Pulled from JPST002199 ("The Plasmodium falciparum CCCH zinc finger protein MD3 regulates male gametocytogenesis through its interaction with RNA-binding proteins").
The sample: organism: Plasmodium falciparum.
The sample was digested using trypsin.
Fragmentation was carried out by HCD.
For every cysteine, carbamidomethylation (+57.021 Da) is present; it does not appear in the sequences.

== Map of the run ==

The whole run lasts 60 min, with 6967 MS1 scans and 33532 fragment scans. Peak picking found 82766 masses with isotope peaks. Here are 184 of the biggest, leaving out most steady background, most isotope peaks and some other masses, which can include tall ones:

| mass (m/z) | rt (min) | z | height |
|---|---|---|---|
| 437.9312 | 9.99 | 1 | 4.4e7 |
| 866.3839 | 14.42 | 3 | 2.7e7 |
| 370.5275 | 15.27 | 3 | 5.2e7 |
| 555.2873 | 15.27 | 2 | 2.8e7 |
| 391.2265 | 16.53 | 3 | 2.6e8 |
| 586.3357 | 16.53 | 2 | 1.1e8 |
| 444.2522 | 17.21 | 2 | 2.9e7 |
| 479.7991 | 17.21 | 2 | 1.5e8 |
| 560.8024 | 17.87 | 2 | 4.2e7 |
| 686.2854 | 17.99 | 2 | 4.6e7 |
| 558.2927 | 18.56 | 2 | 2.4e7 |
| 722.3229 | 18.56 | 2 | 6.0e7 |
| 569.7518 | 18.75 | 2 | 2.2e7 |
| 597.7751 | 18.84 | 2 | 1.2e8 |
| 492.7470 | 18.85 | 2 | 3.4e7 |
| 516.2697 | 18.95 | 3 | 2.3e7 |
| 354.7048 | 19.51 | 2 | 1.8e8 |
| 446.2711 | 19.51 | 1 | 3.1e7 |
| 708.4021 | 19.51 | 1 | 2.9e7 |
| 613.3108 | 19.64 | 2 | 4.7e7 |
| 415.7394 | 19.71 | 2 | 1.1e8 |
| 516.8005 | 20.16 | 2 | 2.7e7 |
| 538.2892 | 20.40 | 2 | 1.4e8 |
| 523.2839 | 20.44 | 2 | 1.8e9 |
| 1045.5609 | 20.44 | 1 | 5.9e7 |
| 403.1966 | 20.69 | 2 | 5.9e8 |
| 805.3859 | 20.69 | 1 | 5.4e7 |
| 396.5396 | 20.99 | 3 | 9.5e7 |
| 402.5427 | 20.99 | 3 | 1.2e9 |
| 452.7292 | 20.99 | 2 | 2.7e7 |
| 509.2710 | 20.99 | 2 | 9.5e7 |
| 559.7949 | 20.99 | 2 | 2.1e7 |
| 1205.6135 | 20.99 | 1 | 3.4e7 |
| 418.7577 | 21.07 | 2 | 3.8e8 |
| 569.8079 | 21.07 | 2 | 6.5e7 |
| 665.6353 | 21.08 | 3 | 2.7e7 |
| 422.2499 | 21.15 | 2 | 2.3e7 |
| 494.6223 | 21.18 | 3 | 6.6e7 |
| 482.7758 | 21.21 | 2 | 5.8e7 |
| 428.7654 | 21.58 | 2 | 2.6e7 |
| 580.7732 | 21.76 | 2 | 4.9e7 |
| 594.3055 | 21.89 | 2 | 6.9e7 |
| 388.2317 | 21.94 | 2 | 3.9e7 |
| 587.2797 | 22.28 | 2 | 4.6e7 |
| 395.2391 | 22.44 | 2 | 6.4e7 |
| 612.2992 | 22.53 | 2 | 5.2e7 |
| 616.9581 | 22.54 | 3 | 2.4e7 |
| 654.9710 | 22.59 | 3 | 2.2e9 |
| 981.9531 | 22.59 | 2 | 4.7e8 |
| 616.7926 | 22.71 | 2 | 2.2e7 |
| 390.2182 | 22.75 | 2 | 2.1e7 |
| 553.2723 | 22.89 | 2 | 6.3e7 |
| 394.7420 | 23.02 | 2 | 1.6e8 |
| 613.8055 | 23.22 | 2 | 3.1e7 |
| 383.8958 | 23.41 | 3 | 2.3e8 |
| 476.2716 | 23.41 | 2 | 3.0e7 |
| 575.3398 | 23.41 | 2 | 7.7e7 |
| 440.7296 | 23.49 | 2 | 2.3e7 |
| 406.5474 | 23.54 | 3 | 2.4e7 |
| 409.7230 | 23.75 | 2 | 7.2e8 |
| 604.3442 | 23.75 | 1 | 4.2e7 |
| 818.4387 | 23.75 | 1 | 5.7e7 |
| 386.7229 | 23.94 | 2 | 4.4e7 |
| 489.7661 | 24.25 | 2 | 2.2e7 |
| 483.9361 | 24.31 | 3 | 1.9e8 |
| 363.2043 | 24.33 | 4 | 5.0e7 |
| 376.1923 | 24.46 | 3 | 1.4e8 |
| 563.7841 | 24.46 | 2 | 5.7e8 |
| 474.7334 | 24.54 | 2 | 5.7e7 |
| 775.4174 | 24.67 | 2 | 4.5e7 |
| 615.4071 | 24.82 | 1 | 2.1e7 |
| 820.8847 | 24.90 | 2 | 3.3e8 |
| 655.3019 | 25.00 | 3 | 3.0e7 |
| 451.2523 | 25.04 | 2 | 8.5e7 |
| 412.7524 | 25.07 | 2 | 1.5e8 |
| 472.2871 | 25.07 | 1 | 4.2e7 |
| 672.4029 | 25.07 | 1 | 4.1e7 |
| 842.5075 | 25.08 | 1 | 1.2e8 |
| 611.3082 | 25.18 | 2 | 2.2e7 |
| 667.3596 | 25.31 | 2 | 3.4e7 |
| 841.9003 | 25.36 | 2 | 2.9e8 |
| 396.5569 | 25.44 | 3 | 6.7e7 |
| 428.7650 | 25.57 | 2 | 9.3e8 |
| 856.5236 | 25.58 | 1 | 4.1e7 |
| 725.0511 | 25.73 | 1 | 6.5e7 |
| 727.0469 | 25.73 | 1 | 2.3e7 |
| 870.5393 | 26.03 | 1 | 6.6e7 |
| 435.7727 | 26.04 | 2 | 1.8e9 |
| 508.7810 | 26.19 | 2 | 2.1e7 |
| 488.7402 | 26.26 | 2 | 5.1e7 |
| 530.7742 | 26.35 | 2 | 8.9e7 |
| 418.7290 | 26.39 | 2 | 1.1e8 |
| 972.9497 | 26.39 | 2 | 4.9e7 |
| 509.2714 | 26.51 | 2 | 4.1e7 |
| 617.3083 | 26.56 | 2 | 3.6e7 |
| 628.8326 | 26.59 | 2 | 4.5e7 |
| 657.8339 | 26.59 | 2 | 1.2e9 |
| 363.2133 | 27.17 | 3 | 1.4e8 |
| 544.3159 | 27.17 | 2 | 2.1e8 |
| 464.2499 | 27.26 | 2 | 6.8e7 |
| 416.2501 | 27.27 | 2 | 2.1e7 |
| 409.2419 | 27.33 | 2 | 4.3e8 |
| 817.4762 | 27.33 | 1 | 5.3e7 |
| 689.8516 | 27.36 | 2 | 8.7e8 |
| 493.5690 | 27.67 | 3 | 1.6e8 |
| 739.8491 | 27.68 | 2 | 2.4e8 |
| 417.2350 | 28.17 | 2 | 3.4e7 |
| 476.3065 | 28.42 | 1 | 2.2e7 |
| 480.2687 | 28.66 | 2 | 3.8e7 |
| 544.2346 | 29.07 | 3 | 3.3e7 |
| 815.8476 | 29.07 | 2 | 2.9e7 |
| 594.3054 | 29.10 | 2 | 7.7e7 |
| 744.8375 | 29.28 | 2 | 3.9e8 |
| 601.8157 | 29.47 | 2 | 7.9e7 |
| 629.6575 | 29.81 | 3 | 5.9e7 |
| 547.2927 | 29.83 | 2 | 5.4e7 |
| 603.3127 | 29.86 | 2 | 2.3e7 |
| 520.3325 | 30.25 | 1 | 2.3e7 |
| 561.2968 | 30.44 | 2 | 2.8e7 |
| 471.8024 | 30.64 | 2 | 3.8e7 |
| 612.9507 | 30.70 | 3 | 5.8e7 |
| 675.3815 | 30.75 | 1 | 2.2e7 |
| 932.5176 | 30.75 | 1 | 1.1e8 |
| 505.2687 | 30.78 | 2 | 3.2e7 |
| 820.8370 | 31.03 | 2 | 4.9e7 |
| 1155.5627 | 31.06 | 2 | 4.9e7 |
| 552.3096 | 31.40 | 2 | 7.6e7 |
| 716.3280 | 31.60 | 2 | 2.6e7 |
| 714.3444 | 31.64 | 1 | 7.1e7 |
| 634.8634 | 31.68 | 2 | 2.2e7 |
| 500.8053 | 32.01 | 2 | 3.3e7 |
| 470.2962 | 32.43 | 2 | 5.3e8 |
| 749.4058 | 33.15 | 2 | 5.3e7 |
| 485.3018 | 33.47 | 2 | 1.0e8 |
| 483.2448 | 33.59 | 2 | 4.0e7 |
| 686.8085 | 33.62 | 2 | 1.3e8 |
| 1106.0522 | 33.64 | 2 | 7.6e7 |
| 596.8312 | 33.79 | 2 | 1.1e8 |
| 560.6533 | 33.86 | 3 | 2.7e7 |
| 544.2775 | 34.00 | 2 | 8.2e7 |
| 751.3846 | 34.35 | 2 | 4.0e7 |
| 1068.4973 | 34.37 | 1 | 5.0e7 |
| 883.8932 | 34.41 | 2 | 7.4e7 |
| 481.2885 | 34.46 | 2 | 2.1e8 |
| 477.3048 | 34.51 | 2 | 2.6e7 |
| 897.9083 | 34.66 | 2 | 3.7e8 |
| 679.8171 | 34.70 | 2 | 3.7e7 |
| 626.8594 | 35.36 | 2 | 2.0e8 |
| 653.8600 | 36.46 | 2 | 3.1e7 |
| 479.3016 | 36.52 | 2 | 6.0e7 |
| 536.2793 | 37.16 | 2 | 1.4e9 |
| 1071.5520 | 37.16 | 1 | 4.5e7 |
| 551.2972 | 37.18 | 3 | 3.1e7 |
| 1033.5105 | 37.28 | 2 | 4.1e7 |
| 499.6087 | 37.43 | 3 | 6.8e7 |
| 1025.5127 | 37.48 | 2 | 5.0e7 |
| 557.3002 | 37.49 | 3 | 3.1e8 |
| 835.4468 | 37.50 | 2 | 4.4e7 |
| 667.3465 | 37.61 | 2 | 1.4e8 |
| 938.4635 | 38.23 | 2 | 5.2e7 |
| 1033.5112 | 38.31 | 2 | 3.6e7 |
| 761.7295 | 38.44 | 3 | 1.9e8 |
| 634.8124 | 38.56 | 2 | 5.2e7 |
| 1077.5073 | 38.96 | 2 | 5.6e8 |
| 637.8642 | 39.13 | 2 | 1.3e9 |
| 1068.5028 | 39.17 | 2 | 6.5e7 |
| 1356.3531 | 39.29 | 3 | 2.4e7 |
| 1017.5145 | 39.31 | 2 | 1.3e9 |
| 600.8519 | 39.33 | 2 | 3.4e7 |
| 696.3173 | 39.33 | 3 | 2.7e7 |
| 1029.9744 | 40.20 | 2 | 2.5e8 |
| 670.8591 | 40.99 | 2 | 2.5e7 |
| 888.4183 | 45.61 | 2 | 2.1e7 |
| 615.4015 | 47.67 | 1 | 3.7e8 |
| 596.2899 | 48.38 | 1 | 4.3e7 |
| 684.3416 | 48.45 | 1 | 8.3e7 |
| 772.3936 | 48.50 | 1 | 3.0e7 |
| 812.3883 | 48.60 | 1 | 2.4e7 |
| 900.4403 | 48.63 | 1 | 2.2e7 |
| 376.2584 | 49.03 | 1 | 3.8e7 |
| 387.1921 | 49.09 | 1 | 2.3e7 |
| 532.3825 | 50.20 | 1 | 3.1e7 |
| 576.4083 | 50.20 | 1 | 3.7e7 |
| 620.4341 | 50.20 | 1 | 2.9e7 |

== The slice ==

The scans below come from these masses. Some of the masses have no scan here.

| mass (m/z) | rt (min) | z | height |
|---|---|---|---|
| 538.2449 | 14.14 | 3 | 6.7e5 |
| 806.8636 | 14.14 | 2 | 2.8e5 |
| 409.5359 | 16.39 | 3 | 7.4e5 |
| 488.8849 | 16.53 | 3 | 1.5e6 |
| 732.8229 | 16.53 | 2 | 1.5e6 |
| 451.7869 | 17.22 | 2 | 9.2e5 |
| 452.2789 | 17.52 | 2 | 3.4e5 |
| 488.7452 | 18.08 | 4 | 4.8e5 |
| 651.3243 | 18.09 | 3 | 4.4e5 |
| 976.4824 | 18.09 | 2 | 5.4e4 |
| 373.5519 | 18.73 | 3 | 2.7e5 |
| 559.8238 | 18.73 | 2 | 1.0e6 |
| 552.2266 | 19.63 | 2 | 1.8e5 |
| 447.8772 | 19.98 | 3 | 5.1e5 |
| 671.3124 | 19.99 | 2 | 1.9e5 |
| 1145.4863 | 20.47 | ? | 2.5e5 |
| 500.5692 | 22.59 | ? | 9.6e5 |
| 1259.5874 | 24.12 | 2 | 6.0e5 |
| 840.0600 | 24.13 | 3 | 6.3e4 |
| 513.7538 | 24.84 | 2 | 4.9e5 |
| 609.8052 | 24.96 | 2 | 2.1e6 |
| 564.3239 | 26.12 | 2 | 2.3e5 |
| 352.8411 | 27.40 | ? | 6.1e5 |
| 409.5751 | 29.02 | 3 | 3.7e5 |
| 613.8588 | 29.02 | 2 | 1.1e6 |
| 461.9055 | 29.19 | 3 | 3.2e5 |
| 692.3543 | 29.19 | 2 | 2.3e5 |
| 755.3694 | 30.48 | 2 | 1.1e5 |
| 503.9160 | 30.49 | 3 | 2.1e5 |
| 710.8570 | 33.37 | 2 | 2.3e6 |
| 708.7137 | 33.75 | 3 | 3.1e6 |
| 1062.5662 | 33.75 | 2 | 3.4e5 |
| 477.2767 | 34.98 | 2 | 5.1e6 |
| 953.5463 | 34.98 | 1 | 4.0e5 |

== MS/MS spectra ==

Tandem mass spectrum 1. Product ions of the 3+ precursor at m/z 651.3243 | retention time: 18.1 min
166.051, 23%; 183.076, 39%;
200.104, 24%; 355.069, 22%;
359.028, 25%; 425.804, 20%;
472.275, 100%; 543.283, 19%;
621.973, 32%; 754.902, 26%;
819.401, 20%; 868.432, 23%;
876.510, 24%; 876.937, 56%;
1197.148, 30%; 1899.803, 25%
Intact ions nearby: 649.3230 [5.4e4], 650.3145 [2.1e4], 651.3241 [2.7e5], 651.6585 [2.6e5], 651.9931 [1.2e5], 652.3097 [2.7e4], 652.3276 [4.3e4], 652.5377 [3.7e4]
What it could be:
1. AQDESNTSDKYIKPVEK, probability 90%
Marked peaks: b2-NH3 (183.076); b2 (200.104); y4 (472.275); y13++ (754.902); y15-NH3++ (868.432); y7 (876.510); y15++ (876.937)

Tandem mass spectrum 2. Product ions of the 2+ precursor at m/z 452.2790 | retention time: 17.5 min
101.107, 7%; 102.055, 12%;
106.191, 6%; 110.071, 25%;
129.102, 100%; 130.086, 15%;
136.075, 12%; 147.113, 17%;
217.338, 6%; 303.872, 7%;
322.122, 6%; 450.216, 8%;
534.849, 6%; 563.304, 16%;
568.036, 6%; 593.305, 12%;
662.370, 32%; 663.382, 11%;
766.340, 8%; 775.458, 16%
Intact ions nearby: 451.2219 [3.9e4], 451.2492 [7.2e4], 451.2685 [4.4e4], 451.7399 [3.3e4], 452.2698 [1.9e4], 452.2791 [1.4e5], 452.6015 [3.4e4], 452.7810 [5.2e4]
What it could be:
1. KLVLSSEK, probability 98%
Marked peaks: a1 (101.107); immonium E (102.055); y1-H2O (129.102); y1-NH3 (130.086); y1 (147.113); y4 (450.216); y5 (563.304); y6 (662.370); y7 (775.458)

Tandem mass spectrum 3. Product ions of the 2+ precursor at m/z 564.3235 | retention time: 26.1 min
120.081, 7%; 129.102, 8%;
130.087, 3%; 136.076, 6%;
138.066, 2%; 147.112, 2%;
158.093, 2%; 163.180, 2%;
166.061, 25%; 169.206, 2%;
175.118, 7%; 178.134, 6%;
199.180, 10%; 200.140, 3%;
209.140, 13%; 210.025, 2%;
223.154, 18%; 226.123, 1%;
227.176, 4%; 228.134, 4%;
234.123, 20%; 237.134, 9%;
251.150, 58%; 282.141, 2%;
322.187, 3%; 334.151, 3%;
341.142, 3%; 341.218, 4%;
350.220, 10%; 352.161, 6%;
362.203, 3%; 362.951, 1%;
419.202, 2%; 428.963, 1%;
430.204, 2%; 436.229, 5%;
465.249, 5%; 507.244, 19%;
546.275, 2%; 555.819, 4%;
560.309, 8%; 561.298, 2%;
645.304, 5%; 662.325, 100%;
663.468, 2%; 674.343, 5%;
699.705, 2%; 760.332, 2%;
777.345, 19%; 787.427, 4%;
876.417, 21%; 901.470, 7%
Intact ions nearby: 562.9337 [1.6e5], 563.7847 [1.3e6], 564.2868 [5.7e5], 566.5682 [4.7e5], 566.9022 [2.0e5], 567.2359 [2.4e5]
What it could be:
1. ILNINPTTNK, probability 90%
Marked peaks: y1-H2O (129.102); y1-NH3 (130.087); y1 (147.112); a2 (199.180); b2 (227.176); b3 (341.218); y3 (362.203); prec-NH3++ (555.819); y5 (560.309); y6 (674.343); y7 (787.427); y8 (901.470)

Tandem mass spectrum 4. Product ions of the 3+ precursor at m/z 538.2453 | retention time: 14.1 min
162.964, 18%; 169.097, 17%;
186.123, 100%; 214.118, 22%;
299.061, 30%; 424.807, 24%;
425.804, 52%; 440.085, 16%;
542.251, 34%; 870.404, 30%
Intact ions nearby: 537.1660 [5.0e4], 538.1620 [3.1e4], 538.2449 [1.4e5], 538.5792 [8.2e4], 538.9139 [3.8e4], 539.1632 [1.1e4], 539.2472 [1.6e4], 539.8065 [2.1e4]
What it could be:
1. NVNTNAEDNVHEEK, probability 60%
Marked peaks: a2 (186.123); b2 (214.118); y4 (542.251); y7 (870.404)

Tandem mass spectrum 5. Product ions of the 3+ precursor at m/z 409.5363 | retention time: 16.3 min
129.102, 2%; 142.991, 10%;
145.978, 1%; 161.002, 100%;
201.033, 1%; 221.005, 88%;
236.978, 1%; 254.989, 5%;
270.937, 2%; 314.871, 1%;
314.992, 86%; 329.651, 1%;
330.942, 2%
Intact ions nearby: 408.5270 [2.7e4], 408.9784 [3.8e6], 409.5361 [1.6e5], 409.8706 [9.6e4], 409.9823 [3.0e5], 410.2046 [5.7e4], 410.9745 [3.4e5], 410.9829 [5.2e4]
What it could be:
1. NQNVIHENMK, probability 60%
Marked peaks: y1-H2O (129.102); y5++ (329.651)

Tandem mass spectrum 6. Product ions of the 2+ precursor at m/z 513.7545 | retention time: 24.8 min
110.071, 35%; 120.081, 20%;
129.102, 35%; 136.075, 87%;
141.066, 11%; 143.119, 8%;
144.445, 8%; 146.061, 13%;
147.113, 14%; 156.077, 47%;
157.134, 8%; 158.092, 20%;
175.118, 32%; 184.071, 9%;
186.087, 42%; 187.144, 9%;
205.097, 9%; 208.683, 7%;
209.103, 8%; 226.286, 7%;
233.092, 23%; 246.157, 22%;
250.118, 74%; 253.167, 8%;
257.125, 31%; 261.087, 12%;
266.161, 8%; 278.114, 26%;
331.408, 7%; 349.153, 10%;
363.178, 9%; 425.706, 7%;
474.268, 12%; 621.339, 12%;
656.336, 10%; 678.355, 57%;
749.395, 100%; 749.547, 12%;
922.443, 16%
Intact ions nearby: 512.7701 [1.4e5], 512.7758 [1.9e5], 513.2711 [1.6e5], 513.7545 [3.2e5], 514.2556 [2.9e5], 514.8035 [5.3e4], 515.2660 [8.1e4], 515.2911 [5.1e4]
What it could be:
1. NYAGFVEAR, probability 99%
Marked peaks: immonium F (120.081); immonium Y (136.075); y1-NH3 (158.092); y1 (175.118); internal-GF (205.097); y2 (246.157); a2 (250.118); b2-NH3 (261.087); b2 (278.114); b3 (349.153); y4 (474.268); y5 (621.339); y6 (678.355); y7 (749.395)

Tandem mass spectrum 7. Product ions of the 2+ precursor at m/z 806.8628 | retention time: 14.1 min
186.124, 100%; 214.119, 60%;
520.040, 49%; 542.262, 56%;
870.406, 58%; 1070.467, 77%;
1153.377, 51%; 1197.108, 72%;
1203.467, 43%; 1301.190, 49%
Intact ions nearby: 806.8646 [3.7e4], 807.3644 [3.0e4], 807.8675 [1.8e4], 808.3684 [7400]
What it could be:
1. NVNTNAEDNVHEEK, probability 90%
Marked peaks: a2 (186.124); b2 (214.119); y4 (542.262); y7 (870.406); y9 (1070.467)

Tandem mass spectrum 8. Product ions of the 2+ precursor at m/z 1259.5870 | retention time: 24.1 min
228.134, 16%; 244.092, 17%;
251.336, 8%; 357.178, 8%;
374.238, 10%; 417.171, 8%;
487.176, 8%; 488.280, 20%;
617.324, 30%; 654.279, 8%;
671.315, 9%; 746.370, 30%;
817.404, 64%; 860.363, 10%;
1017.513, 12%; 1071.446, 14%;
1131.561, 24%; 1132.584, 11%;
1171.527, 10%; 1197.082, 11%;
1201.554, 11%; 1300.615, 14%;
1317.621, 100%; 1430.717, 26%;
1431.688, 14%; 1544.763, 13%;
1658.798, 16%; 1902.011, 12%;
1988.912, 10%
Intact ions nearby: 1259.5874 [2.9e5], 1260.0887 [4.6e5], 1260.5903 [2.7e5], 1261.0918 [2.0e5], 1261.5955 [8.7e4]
What it could be:
1. INESSSNQNNIGENSIAEENNIK, probability 99%
Marked peaks: b2 (228.134); internal-NE (244.092); b3 (357.178); y3 (374.238); internal-SSNQ (417.171); internal-EENN (487.176); y4 (488.280); y5 (617.324); y6 (746.370); y7 (817.404); b8 (860.363); y9 (1017.513); b10-NH3 (1071.446); y10 (1131.561); b11 (1201.554); y12-NH3 (1300.615); y12 (1317.621); y13 (1430.717); y14 (1544.763); y15 (1658.798)

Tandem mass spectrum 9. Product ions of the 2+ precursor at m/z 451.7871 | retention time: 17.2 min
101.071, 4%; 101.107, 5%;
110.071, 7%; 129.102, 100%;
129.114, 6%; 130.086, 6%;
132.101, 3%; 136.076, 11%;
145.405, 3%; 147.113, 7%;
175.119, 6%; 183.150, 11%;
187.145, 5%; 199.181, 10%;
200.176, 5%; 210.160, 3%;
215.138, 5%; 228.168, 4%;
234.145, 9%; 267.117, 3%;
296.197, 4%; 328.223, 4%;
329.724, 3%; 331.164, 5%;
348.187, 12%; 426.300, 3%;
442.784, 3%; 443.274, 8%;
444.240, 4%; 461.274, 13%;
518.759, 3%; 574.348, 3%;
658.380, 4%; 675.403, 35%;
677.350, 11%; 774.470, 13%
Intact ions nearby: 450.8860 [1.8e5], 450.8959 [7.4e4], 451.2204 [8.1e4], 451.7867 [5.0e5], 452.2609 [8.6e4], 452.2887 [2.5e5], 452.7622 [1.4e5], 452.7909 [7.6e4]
What it could be:
1. KVTIINSK, probability 99%
Marked peaks: a1 (101.107); y1-H2O (129.102); y1-NH3 (130.086); y1 (147.113); internal-TI-CO (187.145); a2 (200.176); b2-H2O (210.160); internal-TI (215.138); b2 (228.168); y2 (234.145); internal-TII (328.223); y3-NH3 (331.164); y3 (348.187); prec-H2O++ (442.784); prec-NH3++ (443.274); y4-NH3 (444.240); y4 (461.274); y5 (574.348); y6-NH3 (658.380); y6 (675.403); y7 (774.470)

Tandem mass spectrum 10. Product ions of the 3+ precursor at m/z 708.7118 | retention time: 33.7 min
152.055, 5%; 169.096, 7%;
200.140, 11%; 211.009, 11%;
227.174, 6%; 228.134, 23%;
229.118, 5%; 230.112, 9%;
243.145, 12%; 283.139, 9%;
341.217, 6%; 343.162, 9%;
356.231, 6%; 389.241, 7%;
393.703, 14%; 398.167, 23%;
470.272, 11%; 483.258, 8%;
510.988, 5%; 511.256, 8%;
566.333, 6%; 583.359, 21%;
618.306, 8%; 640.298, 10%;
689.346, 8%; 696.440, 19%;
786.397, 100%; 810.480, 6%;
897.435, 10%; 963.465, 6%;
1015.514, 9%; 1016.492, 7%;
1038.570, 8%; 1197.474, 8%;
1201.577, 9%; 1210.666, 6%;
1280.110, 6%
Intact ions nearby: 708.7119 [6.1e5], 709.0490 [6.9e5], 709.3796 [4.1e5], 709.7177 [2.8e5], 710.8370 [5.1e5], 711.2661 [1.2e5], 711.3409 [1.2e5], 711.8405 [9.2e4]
What it could be:
1. NKNLLINLDATQPANDLEK, probability 99%
Marked peaks: internal-PA (169.096); internal-NL-CO (200.140); internal-LL (227.174); internal-NL (228.134); internal-LD (229.118); internal-TQ (230.112); b2 (243.145); internal-PAN (283.139); internal-NLL (341.217); internal-NLD (343.162); internal-KNL (356.231); y3 (389.241); y7++ (393.703); internal-PAND (398.167); b4 (470.272); b5-NH3 (566.333); b5 (583.359); y5 (618.306); internal-PANDLE (640.298); y6 (689.346); b6 (696.440); y7 (786.397); b7 (810.480); y8-NH3 (897.435); y9 (1015.514); y11 (1201.577); b11 (1210.666)

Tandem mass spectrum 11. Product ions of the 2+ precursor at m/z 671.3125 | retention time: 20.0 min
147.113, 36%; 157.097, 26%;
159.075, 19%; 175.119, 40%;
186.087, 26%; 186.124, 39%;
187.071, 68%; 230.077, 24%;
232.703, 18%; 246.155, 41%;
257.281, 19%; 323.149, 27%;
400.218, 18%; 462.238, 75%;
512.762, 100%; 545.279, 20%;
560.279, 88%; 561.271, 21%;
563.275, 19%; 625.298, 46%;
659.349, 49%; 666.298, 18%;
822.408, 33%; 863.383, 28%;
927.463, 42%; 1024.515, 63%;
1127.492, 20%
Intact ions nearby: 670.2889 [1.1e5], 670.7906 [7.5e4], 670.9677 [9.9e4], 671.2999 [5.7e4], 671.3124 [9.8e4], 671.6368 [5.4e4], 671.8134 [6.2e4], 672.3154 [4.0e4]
What it could be:
1. EGMPSSKYPSMK, probability 99%
Marked peaks: y1 (147.113); a2 (159.075); b2 (187.071); internal-PSSK (400.218); y4 (462.238); y9++ (512.762); y5 (625.298); y7-H2O (822.408); y8 (927.463); y9 (1024.515)

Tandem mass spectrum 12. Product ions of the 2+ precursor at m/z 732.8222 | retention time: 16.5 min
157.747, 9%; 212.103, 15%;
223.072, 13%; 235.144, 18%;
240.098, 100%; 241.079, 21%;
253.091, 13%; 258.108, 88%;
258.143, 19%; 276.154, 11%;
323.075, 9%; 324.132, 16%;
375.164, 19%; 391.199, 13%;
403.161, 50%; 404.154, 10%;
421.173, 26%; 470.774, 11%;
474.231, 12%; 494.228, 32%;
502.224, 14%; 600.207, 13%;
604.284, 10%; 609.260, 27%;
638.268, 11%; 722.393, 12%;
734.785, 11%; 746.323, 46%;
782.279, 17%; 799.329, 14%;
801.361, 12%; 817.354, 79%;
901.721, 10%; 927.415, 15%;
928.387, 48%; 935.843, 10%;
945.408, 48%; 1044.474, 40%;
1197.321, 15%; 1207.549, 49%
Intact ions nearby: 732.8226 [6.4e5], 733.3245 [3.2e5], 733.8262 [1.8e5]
What it could be:
1. EQYVQAHDSMEK, probability 99%
Marked peaks: b2-H2O (240.098); b2-NH3 (241.079); b2 (258.108); y2-H2O (258.143); y2 (276.154); internal-AHD (324.132); internal-QYV (391.199); b3-H2O (403.161); b3 (421.173); y4 (494.228); b4-H2O (502.224); y10++ (604.284); y5 (609.260); y6 (746.323); y7-H2O (799.329); y7 (817.354); y8-H2O (927.415); y8-NH3 (928.387); y8 (945.408); y9 (1044.474); y10 (1207.549)

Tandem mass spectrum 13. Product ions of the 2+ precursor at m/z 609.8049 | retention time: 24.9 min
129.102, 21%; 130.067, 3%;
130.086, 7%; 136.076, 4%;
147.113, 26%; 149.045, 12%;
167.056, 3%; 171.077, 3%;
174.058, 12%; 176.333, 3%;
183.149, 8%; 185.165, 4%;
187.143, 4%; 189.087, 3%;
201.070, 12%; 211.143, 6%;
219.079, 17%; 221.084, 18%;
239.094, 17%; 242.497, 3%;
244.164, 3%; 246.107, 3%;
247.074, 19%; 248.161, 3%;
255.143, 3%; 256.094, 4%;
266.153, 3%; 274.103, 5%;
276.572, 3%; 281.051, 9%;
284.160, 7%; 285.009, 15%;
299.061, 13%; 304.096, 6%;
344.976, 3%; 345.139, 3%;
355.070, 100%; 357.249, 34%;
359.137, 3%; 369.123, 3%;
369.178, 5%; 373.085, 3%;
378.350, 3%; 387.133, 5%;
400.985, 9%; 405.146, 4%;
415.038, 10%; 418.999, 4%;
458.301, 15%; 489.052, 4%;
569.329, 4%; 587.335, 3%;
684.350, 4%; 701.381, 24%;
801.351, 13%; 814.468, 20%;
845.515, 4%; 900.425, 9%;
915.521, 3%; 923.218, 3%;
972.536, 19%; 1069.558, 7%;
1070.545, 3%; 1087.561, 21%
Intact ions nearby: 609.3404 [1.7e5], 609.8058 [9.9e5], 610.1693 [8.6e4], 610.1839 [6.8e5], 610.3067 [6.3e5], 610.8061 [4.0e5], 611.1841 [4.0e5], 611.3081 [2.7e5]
What it could be:
1. MDGTLNETPIK, probability 80%
2. MDGTLNETPLK, probability 15%
These differ only by I and L, which have the same mass.
Marked peaks (first sequence): y1-H2O (129.102); y1-NH3 (130.086); y1 (147.113); a2 (219.079); b2 (247.074); internal-DGT-H2O (256.094); internal-DGT (274.103); b3 (304.096); internal-NET (345.139); y3 (357.249); b4-H2O (387.133); b4 (405.146); y4 (458.301); y5-H2O (569.329); y5 (587.335); y6-NH3 (684.350); y6 (701.381); y7 (814.468); y8 (915.521); y9 (972.536); y10-H2O (1069.558); y10-NH3 (1070.545); y10 (1087.561)

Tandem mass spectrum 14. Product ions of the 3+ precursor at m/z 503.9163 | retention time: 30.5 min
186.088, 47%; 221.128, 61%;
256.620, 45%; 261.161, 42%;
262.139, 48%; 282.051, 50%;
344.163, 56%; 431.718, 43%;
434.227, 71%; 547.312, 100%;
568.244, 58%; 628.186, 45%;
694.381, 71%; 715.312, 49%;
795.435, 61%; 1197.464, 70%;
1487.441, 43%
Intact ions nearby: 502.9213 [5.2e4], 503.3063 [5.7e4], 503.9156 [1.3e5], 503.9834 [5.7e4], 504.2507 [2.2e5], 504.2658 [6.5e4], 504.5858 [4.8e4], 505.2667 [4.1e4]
What it could be:
1. AGSHGASFTFLTADK, probability 90%
Marked peaks: internal-FL (261.161); y2 (262.139); y4 (434.227); y5 (547.312); b7 (568.244); y6 (694.381); b8 (715.312); y7 (795.435)

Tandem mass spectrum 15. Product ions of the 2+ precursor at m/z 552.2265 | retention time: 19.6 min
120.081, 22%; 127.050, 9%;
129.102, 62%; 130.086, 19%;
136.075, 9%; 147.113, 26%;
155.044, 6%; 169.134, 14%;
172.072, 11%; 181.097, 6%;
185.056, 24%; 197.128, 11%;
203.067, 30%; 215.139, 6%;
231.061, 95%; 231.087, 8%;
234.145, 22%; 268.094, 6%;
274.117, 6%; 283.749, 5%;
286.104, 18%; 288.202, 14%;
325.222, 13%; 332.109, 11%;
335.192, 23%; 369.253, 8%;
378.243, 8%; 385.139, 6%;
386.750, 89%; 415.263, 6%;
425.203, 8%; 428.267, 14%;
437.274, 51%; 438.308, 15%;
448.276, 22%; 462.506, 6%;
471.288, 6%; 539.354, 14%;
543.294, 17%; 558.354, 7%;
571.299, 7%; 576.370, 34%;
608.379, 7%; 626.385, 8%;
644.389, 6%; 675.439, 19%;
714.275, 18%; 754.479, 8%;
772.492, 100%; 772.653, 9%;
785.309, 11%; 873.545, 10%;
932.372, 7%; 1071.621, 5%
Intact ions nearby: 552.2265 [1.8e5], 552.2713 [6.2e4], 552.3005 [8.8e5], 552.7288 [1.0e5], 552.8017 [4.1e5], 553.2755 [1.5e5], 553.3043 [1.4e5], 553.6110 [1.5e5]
What it could be:
1. GNFAECYDK, probability 90%
Marked peaks: immonium F (120.081); y1-H2O (129.102); y1-NH3 (130.086); immonium Y (136.075); y1 (147.113); b2-NH3 (155.044); b2 (172.072); y3 (425.203); y5 (714.275); y6 (785.309); y7 (932.372)
Another precursor seems to contribute: DDTPVKLTSK (2+), giving b2 (231.061); y2 (234.145); b3 (332.109); y3 (335.192); y4 (448.276); y5 (576.370); y6 (675.439); y7 (772.492)

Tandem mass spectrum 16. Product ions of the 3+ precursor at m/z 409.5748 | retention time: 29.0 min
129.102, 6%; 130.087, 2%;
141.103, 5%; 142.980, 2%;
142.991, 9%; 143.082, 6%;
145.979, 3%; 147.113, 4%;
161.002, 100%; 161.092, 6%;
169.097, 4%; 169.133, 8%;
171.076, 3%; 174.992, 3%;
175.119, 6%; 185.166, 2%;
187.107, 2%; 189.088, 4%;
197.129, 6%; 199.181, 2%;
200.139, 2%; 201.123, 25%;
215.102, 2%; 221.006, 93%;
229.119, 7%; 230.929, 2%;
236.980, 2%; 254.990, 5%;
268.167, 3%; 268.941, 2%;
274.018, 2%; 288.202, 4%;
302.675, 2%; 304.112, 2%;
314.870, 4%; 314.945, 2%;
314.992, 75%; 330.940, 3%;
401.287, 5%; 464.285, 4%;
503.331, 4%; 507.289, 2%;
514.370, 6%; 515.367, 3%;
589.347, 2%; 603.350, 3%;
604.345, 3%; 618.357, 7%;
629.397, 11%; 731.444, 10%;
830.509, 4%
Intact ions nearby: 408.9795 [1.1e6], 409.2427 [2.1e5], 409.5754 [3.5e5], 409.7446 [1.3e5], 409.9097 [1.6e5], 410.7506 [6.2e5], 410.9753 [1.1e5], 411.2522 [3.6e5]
What it could be:
1. DIAPVIDVTRK, probability 90%
Marked peaks: y1-H2O (129.102); y1-NH3 (130.087); y1 (147.113); a2 (201.123); b2 (229.119); y8++ (464.285); y4 (503.331); y5 (618.357); y6 (731.444); y7 (830.509)

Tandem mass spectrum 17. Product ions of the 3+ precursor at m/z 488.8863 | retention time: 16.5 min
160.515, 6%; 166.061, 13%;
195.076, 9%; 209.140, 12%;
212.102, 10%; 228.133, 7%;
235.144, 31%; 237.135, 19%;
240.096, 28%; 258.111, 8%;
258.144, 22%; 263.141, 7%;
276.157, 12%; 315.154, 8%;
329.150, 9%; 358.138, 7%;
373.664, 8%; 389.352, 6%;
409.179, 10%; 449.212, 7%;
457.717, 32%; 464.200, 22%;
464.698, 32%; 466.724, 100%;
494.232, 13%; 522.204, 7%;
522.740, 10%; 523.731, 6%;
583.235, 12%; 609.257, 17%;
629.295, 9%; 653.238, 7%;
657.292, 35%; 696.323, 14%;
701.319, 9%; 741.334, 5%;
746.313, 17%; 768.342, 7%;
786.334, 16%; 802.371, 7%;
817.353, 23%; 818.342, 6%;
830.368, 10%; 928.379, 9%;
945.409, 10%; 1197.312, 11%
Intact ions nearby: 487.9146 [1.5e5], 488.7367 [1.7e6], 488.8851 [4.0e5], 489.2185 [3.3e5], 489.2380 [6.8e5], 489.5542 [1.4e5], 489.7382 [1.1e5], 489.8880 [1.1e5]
The same neutral mass as scan 12, in a different charge state and at about the same time. The peaks in common include that scan's b2, y2, y4, y5, y6, y7 and y8.
What it could be:
1. EQYVQAHDSMEK, probability 99%
Marked peaks: b2-H2O (240.096); b2 (258.111); y2-H2O (258.144); y2 (276.157); y6++ (373.664); y7++ (409.179); y8-H2O++ (464.200); y8-NH3++ (464.698); y4 (494.232); y9++ (522.740); y5 (609.257); b6-H2O (701.319); y6 (746.313); y7 (817.353); y8-NH3 (928.379); y8 (945.409)

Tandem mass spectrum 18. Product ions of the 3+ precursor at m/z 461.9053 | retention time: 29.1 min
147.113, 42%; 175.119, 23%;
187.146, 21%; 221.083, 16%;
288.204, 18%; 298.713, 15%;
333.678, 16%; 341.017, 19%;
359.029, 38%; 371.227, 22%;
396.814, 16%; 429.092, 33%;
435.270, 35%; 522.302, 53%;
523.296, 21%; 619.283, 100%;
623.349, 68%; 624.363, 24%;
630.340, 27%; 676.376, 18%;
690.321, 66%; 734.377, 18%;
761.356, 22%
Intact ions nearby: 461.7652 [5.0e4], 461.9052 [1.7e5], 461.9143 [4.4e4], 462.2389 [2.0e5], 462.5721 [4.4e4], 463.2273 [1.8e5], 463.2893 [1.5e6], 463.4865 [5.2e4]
What it could be:
1. FREADAATSFLR, probability 99%
Marked peaks: y1 (175.119); y2 (288.204); y3 (435.270); y4 (522.302); b5 (619.283); y5 (623.349); y6-H2O (676.376); b6 (690.321); b7 (761.356)

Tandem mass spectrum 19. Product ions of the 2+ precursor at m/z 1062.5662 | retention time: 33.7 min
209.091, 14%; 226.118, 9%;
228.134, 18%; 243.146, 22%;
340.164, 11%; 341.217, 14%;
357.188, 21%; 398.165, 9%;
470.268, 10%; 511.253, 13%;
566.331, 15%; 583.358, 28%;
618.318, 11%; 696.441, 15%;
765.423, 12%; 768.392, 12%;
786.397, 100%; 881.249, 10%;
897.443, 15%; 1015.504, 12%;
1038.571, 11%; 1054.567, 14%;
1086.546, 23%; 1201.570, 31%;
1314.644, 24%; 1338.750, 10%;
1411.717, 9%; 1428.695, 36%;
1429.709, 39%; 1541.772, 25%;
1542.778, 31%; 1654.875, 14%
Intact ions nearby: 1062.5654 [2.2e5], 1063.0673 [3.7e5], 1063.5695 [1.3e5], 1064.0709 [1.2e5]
The same neutral mass as scan 10, at another charge and at about the same time. The peaks in common include that scan's b2, b4, b5, b6, y5, y7, y9 and y11.
What it could be:
1. NKNLLINLDATQPANDLEK, probability 99%
Marked peaks: b2-NH3 (226.118); internal-NL (228.134); b2 (243.146); b3-NH3 (340.164); internal-NLL (341.217); b3 (357.188); internal-PAND (398.165); b4 (470.268); internal-PANDL (511.253); b5-NH3 (566.331); b5 (583.358); y5 (618.318); b6 (696.441); y7-H2O (768.392); y7 (786.397); y8-NH3 (897.443); y9 (1015.504); y10 (1086.546); y11 (1201.570); y12 (1314.644); b12 (1338.750); y13 (1428.695); y13 isotope (1429.709); y14 (1541.772); y14 isotope (1542.778); y15 (1654.875)

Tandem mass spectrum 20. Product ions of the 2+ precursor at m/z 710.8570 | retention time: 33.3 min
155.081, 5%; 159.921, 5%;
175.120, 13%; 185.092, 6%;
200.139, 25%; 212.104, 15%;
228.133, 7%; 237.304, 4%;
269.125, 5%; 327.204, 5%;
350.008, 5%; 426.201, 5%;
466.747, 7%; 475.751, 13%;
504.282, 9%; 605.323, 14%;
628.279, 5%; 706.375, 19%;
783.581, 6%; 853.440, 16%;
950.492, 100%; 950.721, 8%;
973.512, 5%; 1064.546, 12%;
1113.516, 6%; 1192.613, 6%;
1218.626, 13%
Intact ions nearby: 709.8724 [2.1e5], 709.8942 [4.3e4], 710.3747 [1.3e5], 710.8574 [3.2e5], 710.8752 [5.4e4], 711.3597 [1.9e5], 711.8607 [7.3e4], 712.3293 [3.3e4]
What it could be:
1. TTGPNPFTTLTDR, probability 99%
Marked peaks: internal-GP (155.081); y1 (175.120); b2-H2O (185.092); internal-PN (212.104); internal-GPN (269.125); y8-H2O++ (466.747); y8++ (475.751); y4 (504.282); y5 (605.323); y6 (706.375); y7 (853.440); y8 (950.492); y9 (1064.546); y11 (1218.626)

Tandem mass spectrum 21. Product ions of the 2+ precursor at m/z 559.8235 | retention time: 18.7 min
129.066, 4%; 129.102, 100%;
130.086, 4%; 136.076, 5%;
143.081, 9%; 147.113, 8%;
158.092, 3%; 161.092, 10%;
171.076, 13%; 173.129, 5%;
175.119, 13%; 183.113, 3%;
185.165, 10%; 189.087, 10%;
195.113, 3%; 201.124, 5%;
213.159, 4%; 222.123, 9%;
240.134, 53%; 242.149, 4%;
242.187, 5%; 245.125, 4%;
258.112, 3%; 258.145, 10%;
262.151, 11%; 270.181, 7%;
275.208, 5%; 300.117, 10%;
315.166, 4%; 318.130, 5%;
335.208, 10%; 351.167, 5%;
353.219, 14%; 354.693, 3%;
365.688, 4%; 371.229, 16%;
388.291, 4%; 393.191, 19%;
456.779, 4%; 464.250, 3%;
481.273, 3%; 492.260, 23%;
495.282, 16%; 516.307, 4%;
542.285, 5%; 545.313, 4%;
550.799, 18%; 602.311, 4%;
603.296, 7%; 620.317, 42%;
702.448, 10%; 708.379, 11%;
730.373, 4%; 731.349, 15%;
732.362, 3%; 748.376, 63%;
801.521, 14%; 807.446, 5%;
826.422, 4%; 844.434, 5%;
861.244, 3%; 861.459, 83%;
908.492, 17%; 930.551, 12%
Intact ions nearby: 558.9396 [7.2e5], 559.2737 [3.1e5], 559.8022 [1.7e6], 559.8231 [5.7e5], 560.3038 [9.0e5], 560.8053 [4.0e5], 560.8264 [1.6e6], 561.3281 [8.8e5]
What it could be:
1. STEVNTVLKK, probability 99%
Marked peaks: y1-H2O (129.102); y1-NH3 (130.086); y1 (147.113); a2 (161.092); b2-H2O (171.076); b2 (189.087); y2 (275.208); b3-H2O (300.117); b3 (318.130); y3 (388.291); y8-H2O++ (456.779); y9++ (516.307); y6 (702.448); b7 (731.349); y7 (801.521); b8-H2O (826.422); b8 (844.434); y8 (930.551)

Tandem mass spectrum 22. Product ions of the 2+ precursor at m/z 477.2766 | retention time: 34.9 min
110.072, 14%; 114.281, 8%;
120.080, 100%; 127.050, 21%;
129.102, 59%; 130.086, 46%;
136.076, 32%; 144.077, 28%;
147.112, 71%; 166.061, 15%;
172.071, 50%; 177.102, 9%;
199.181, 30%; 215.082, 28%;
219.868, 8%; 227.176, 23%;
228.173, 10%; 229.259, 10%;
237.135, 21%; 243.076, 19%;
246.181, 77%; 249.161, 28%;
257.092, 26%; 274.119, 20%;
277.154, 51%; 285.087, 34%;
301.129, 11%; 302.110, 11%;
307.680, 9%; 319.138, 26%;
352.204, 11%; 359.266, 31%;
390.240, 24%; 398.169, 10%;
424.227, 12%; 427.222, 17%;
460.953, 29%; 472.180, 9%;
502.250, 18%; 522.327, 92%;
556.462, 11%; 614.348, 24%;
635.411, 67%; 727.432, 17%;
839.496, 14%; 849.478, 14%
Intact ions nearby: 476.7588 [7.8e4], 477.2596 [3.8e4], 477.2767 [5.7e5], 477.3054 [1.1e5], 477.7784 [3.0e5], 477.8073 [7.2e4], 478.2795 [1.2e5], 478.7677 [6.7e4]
What it could be:
1. NGFIYLVK, probability 99%
Marked peaks: immonium F (120.080); y1-H2O (129.102); y1-NH3 (130.086); immonium Y (136.076); a2 (144.077); y1 (147.112); b2 (172.071); y2 (246.181); internal-IY-CO (249.161); internal-IY (277.154); b3-H2O (301.129); b3-NH3 (302.110); b3 (319.138); y3 (359.266); internal-IYL (390.240); y4 (522.327); y5 (635.411); y7 (839.496)

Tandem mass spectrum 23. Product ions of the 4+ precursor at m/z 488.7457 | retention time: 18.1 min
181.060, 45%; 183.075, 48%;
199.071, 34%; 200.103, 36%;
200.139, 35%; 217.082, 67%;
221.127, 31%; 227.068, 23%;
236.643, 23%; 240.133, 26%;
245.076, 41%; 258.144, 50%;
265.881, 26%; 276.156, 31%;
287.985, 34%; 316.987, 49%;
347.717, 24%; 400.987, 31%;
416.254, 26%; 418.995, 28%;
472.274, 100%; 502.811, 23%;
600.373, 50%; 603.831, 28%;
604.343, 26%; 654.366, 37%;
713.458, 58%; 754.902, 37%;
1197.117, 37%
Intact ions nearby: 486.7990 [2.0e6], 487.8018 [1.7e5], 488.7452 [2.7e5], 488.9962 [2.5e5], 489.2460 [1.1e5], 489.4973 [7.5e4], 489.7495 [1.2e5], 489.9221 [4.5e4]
Same neutral mass as scan 1, in a different charge state and at about the same time. Recurring here: scan 1's b2, y4 and y13++.
What it could be:
1. AQDESNTSDKYIKPVEK, probability 99%
Marked peaks: b2-NH3 (183.075); internal-ES-H2O (199.071); b2 (200.103); internal-ES (217.082); internal-DE-H2O (227.068); y4++ (236.643); internal-DE (245.076); y2-H2O (258.144); y2 (276.156); y4 (472.274); y8++ (502.811); y5 (600.373); y11++ (654.366); y6 (713.458); y13++ (754.902)

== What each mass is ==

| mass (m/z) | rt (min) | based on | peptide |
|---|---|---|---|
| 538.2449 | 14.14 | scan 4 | NVNTNAEDNVHEEK (uncertain) |
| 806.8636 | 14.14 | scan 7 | NVNTNAEDNVHEEK |
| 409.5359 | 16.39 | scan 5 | NQNVIHENMK (uncertain) |
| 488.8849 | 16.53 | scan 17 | EQYVQAHDSMEK |
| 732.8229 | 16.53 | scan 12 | EQYVQAHDSMEK |
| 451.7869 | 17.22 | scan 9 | KVTIINSK |
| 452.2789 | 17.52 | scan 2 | KLVLSSEK |
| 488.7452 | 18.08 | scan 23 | AQDESNTSDKYIKPVEK |
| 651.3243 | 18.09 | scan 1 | AQDESNTSDKYIKPVEK |
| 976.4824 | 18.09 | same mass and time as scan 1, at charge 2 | AQDESNTSDKYIKPVEK |
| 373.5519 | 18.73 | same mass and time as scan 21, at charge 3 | STEVNTVLKK |
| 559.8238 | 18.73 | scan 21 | STEVNTVLKK |
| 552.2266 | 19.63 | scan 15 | GNFAECYDK |
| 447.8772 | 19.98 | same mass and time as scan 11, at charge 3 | EGMPSSKYPSMK |
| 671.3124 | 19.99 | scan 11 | EGMPSSKYPSMK |
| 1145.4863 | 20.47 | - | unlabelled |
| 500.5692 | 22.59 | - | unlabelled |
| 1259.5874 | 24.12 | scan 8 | INESSSNQNNIGENSIAEENNIK |
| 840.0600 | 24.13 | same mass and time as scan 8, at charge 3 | INESSSNQNNIGENSIAEENNIK |
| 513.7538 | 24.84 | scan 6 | NYAGFVEAR |
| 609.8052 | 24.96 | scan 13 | MDGTLNETPIK (I or L uncertain) |
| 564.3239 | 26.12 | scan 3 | ILNINPTTNK |
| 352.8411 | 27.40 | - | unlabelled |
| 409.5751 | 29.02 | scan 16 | DIAPVIDVTRK |
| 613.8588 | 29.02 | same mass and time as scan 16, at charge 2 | DIAPVIDVTRK |
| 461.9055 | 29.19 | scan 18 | FREADAATSFLR |
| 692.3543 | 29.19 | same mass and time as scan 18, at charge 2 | FREADAATSFLR |
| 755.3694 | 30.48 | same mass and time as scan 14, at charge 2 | AGSHGASFTFLTADK |
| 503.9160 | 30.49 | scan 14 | AGSHGASFTFLTADK |
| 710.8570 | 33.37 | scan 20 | TTGPNPFTTLTDR |
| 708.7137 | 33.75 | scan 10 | NKNLLINLDATQPANDLEK |
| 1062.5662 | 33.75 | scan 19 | NKNLLINLDATQPANDLEK |
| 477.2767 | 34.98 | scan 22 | NGFIYLVK |
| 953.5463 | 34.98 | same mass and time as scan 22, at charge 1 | NGFIYLVK |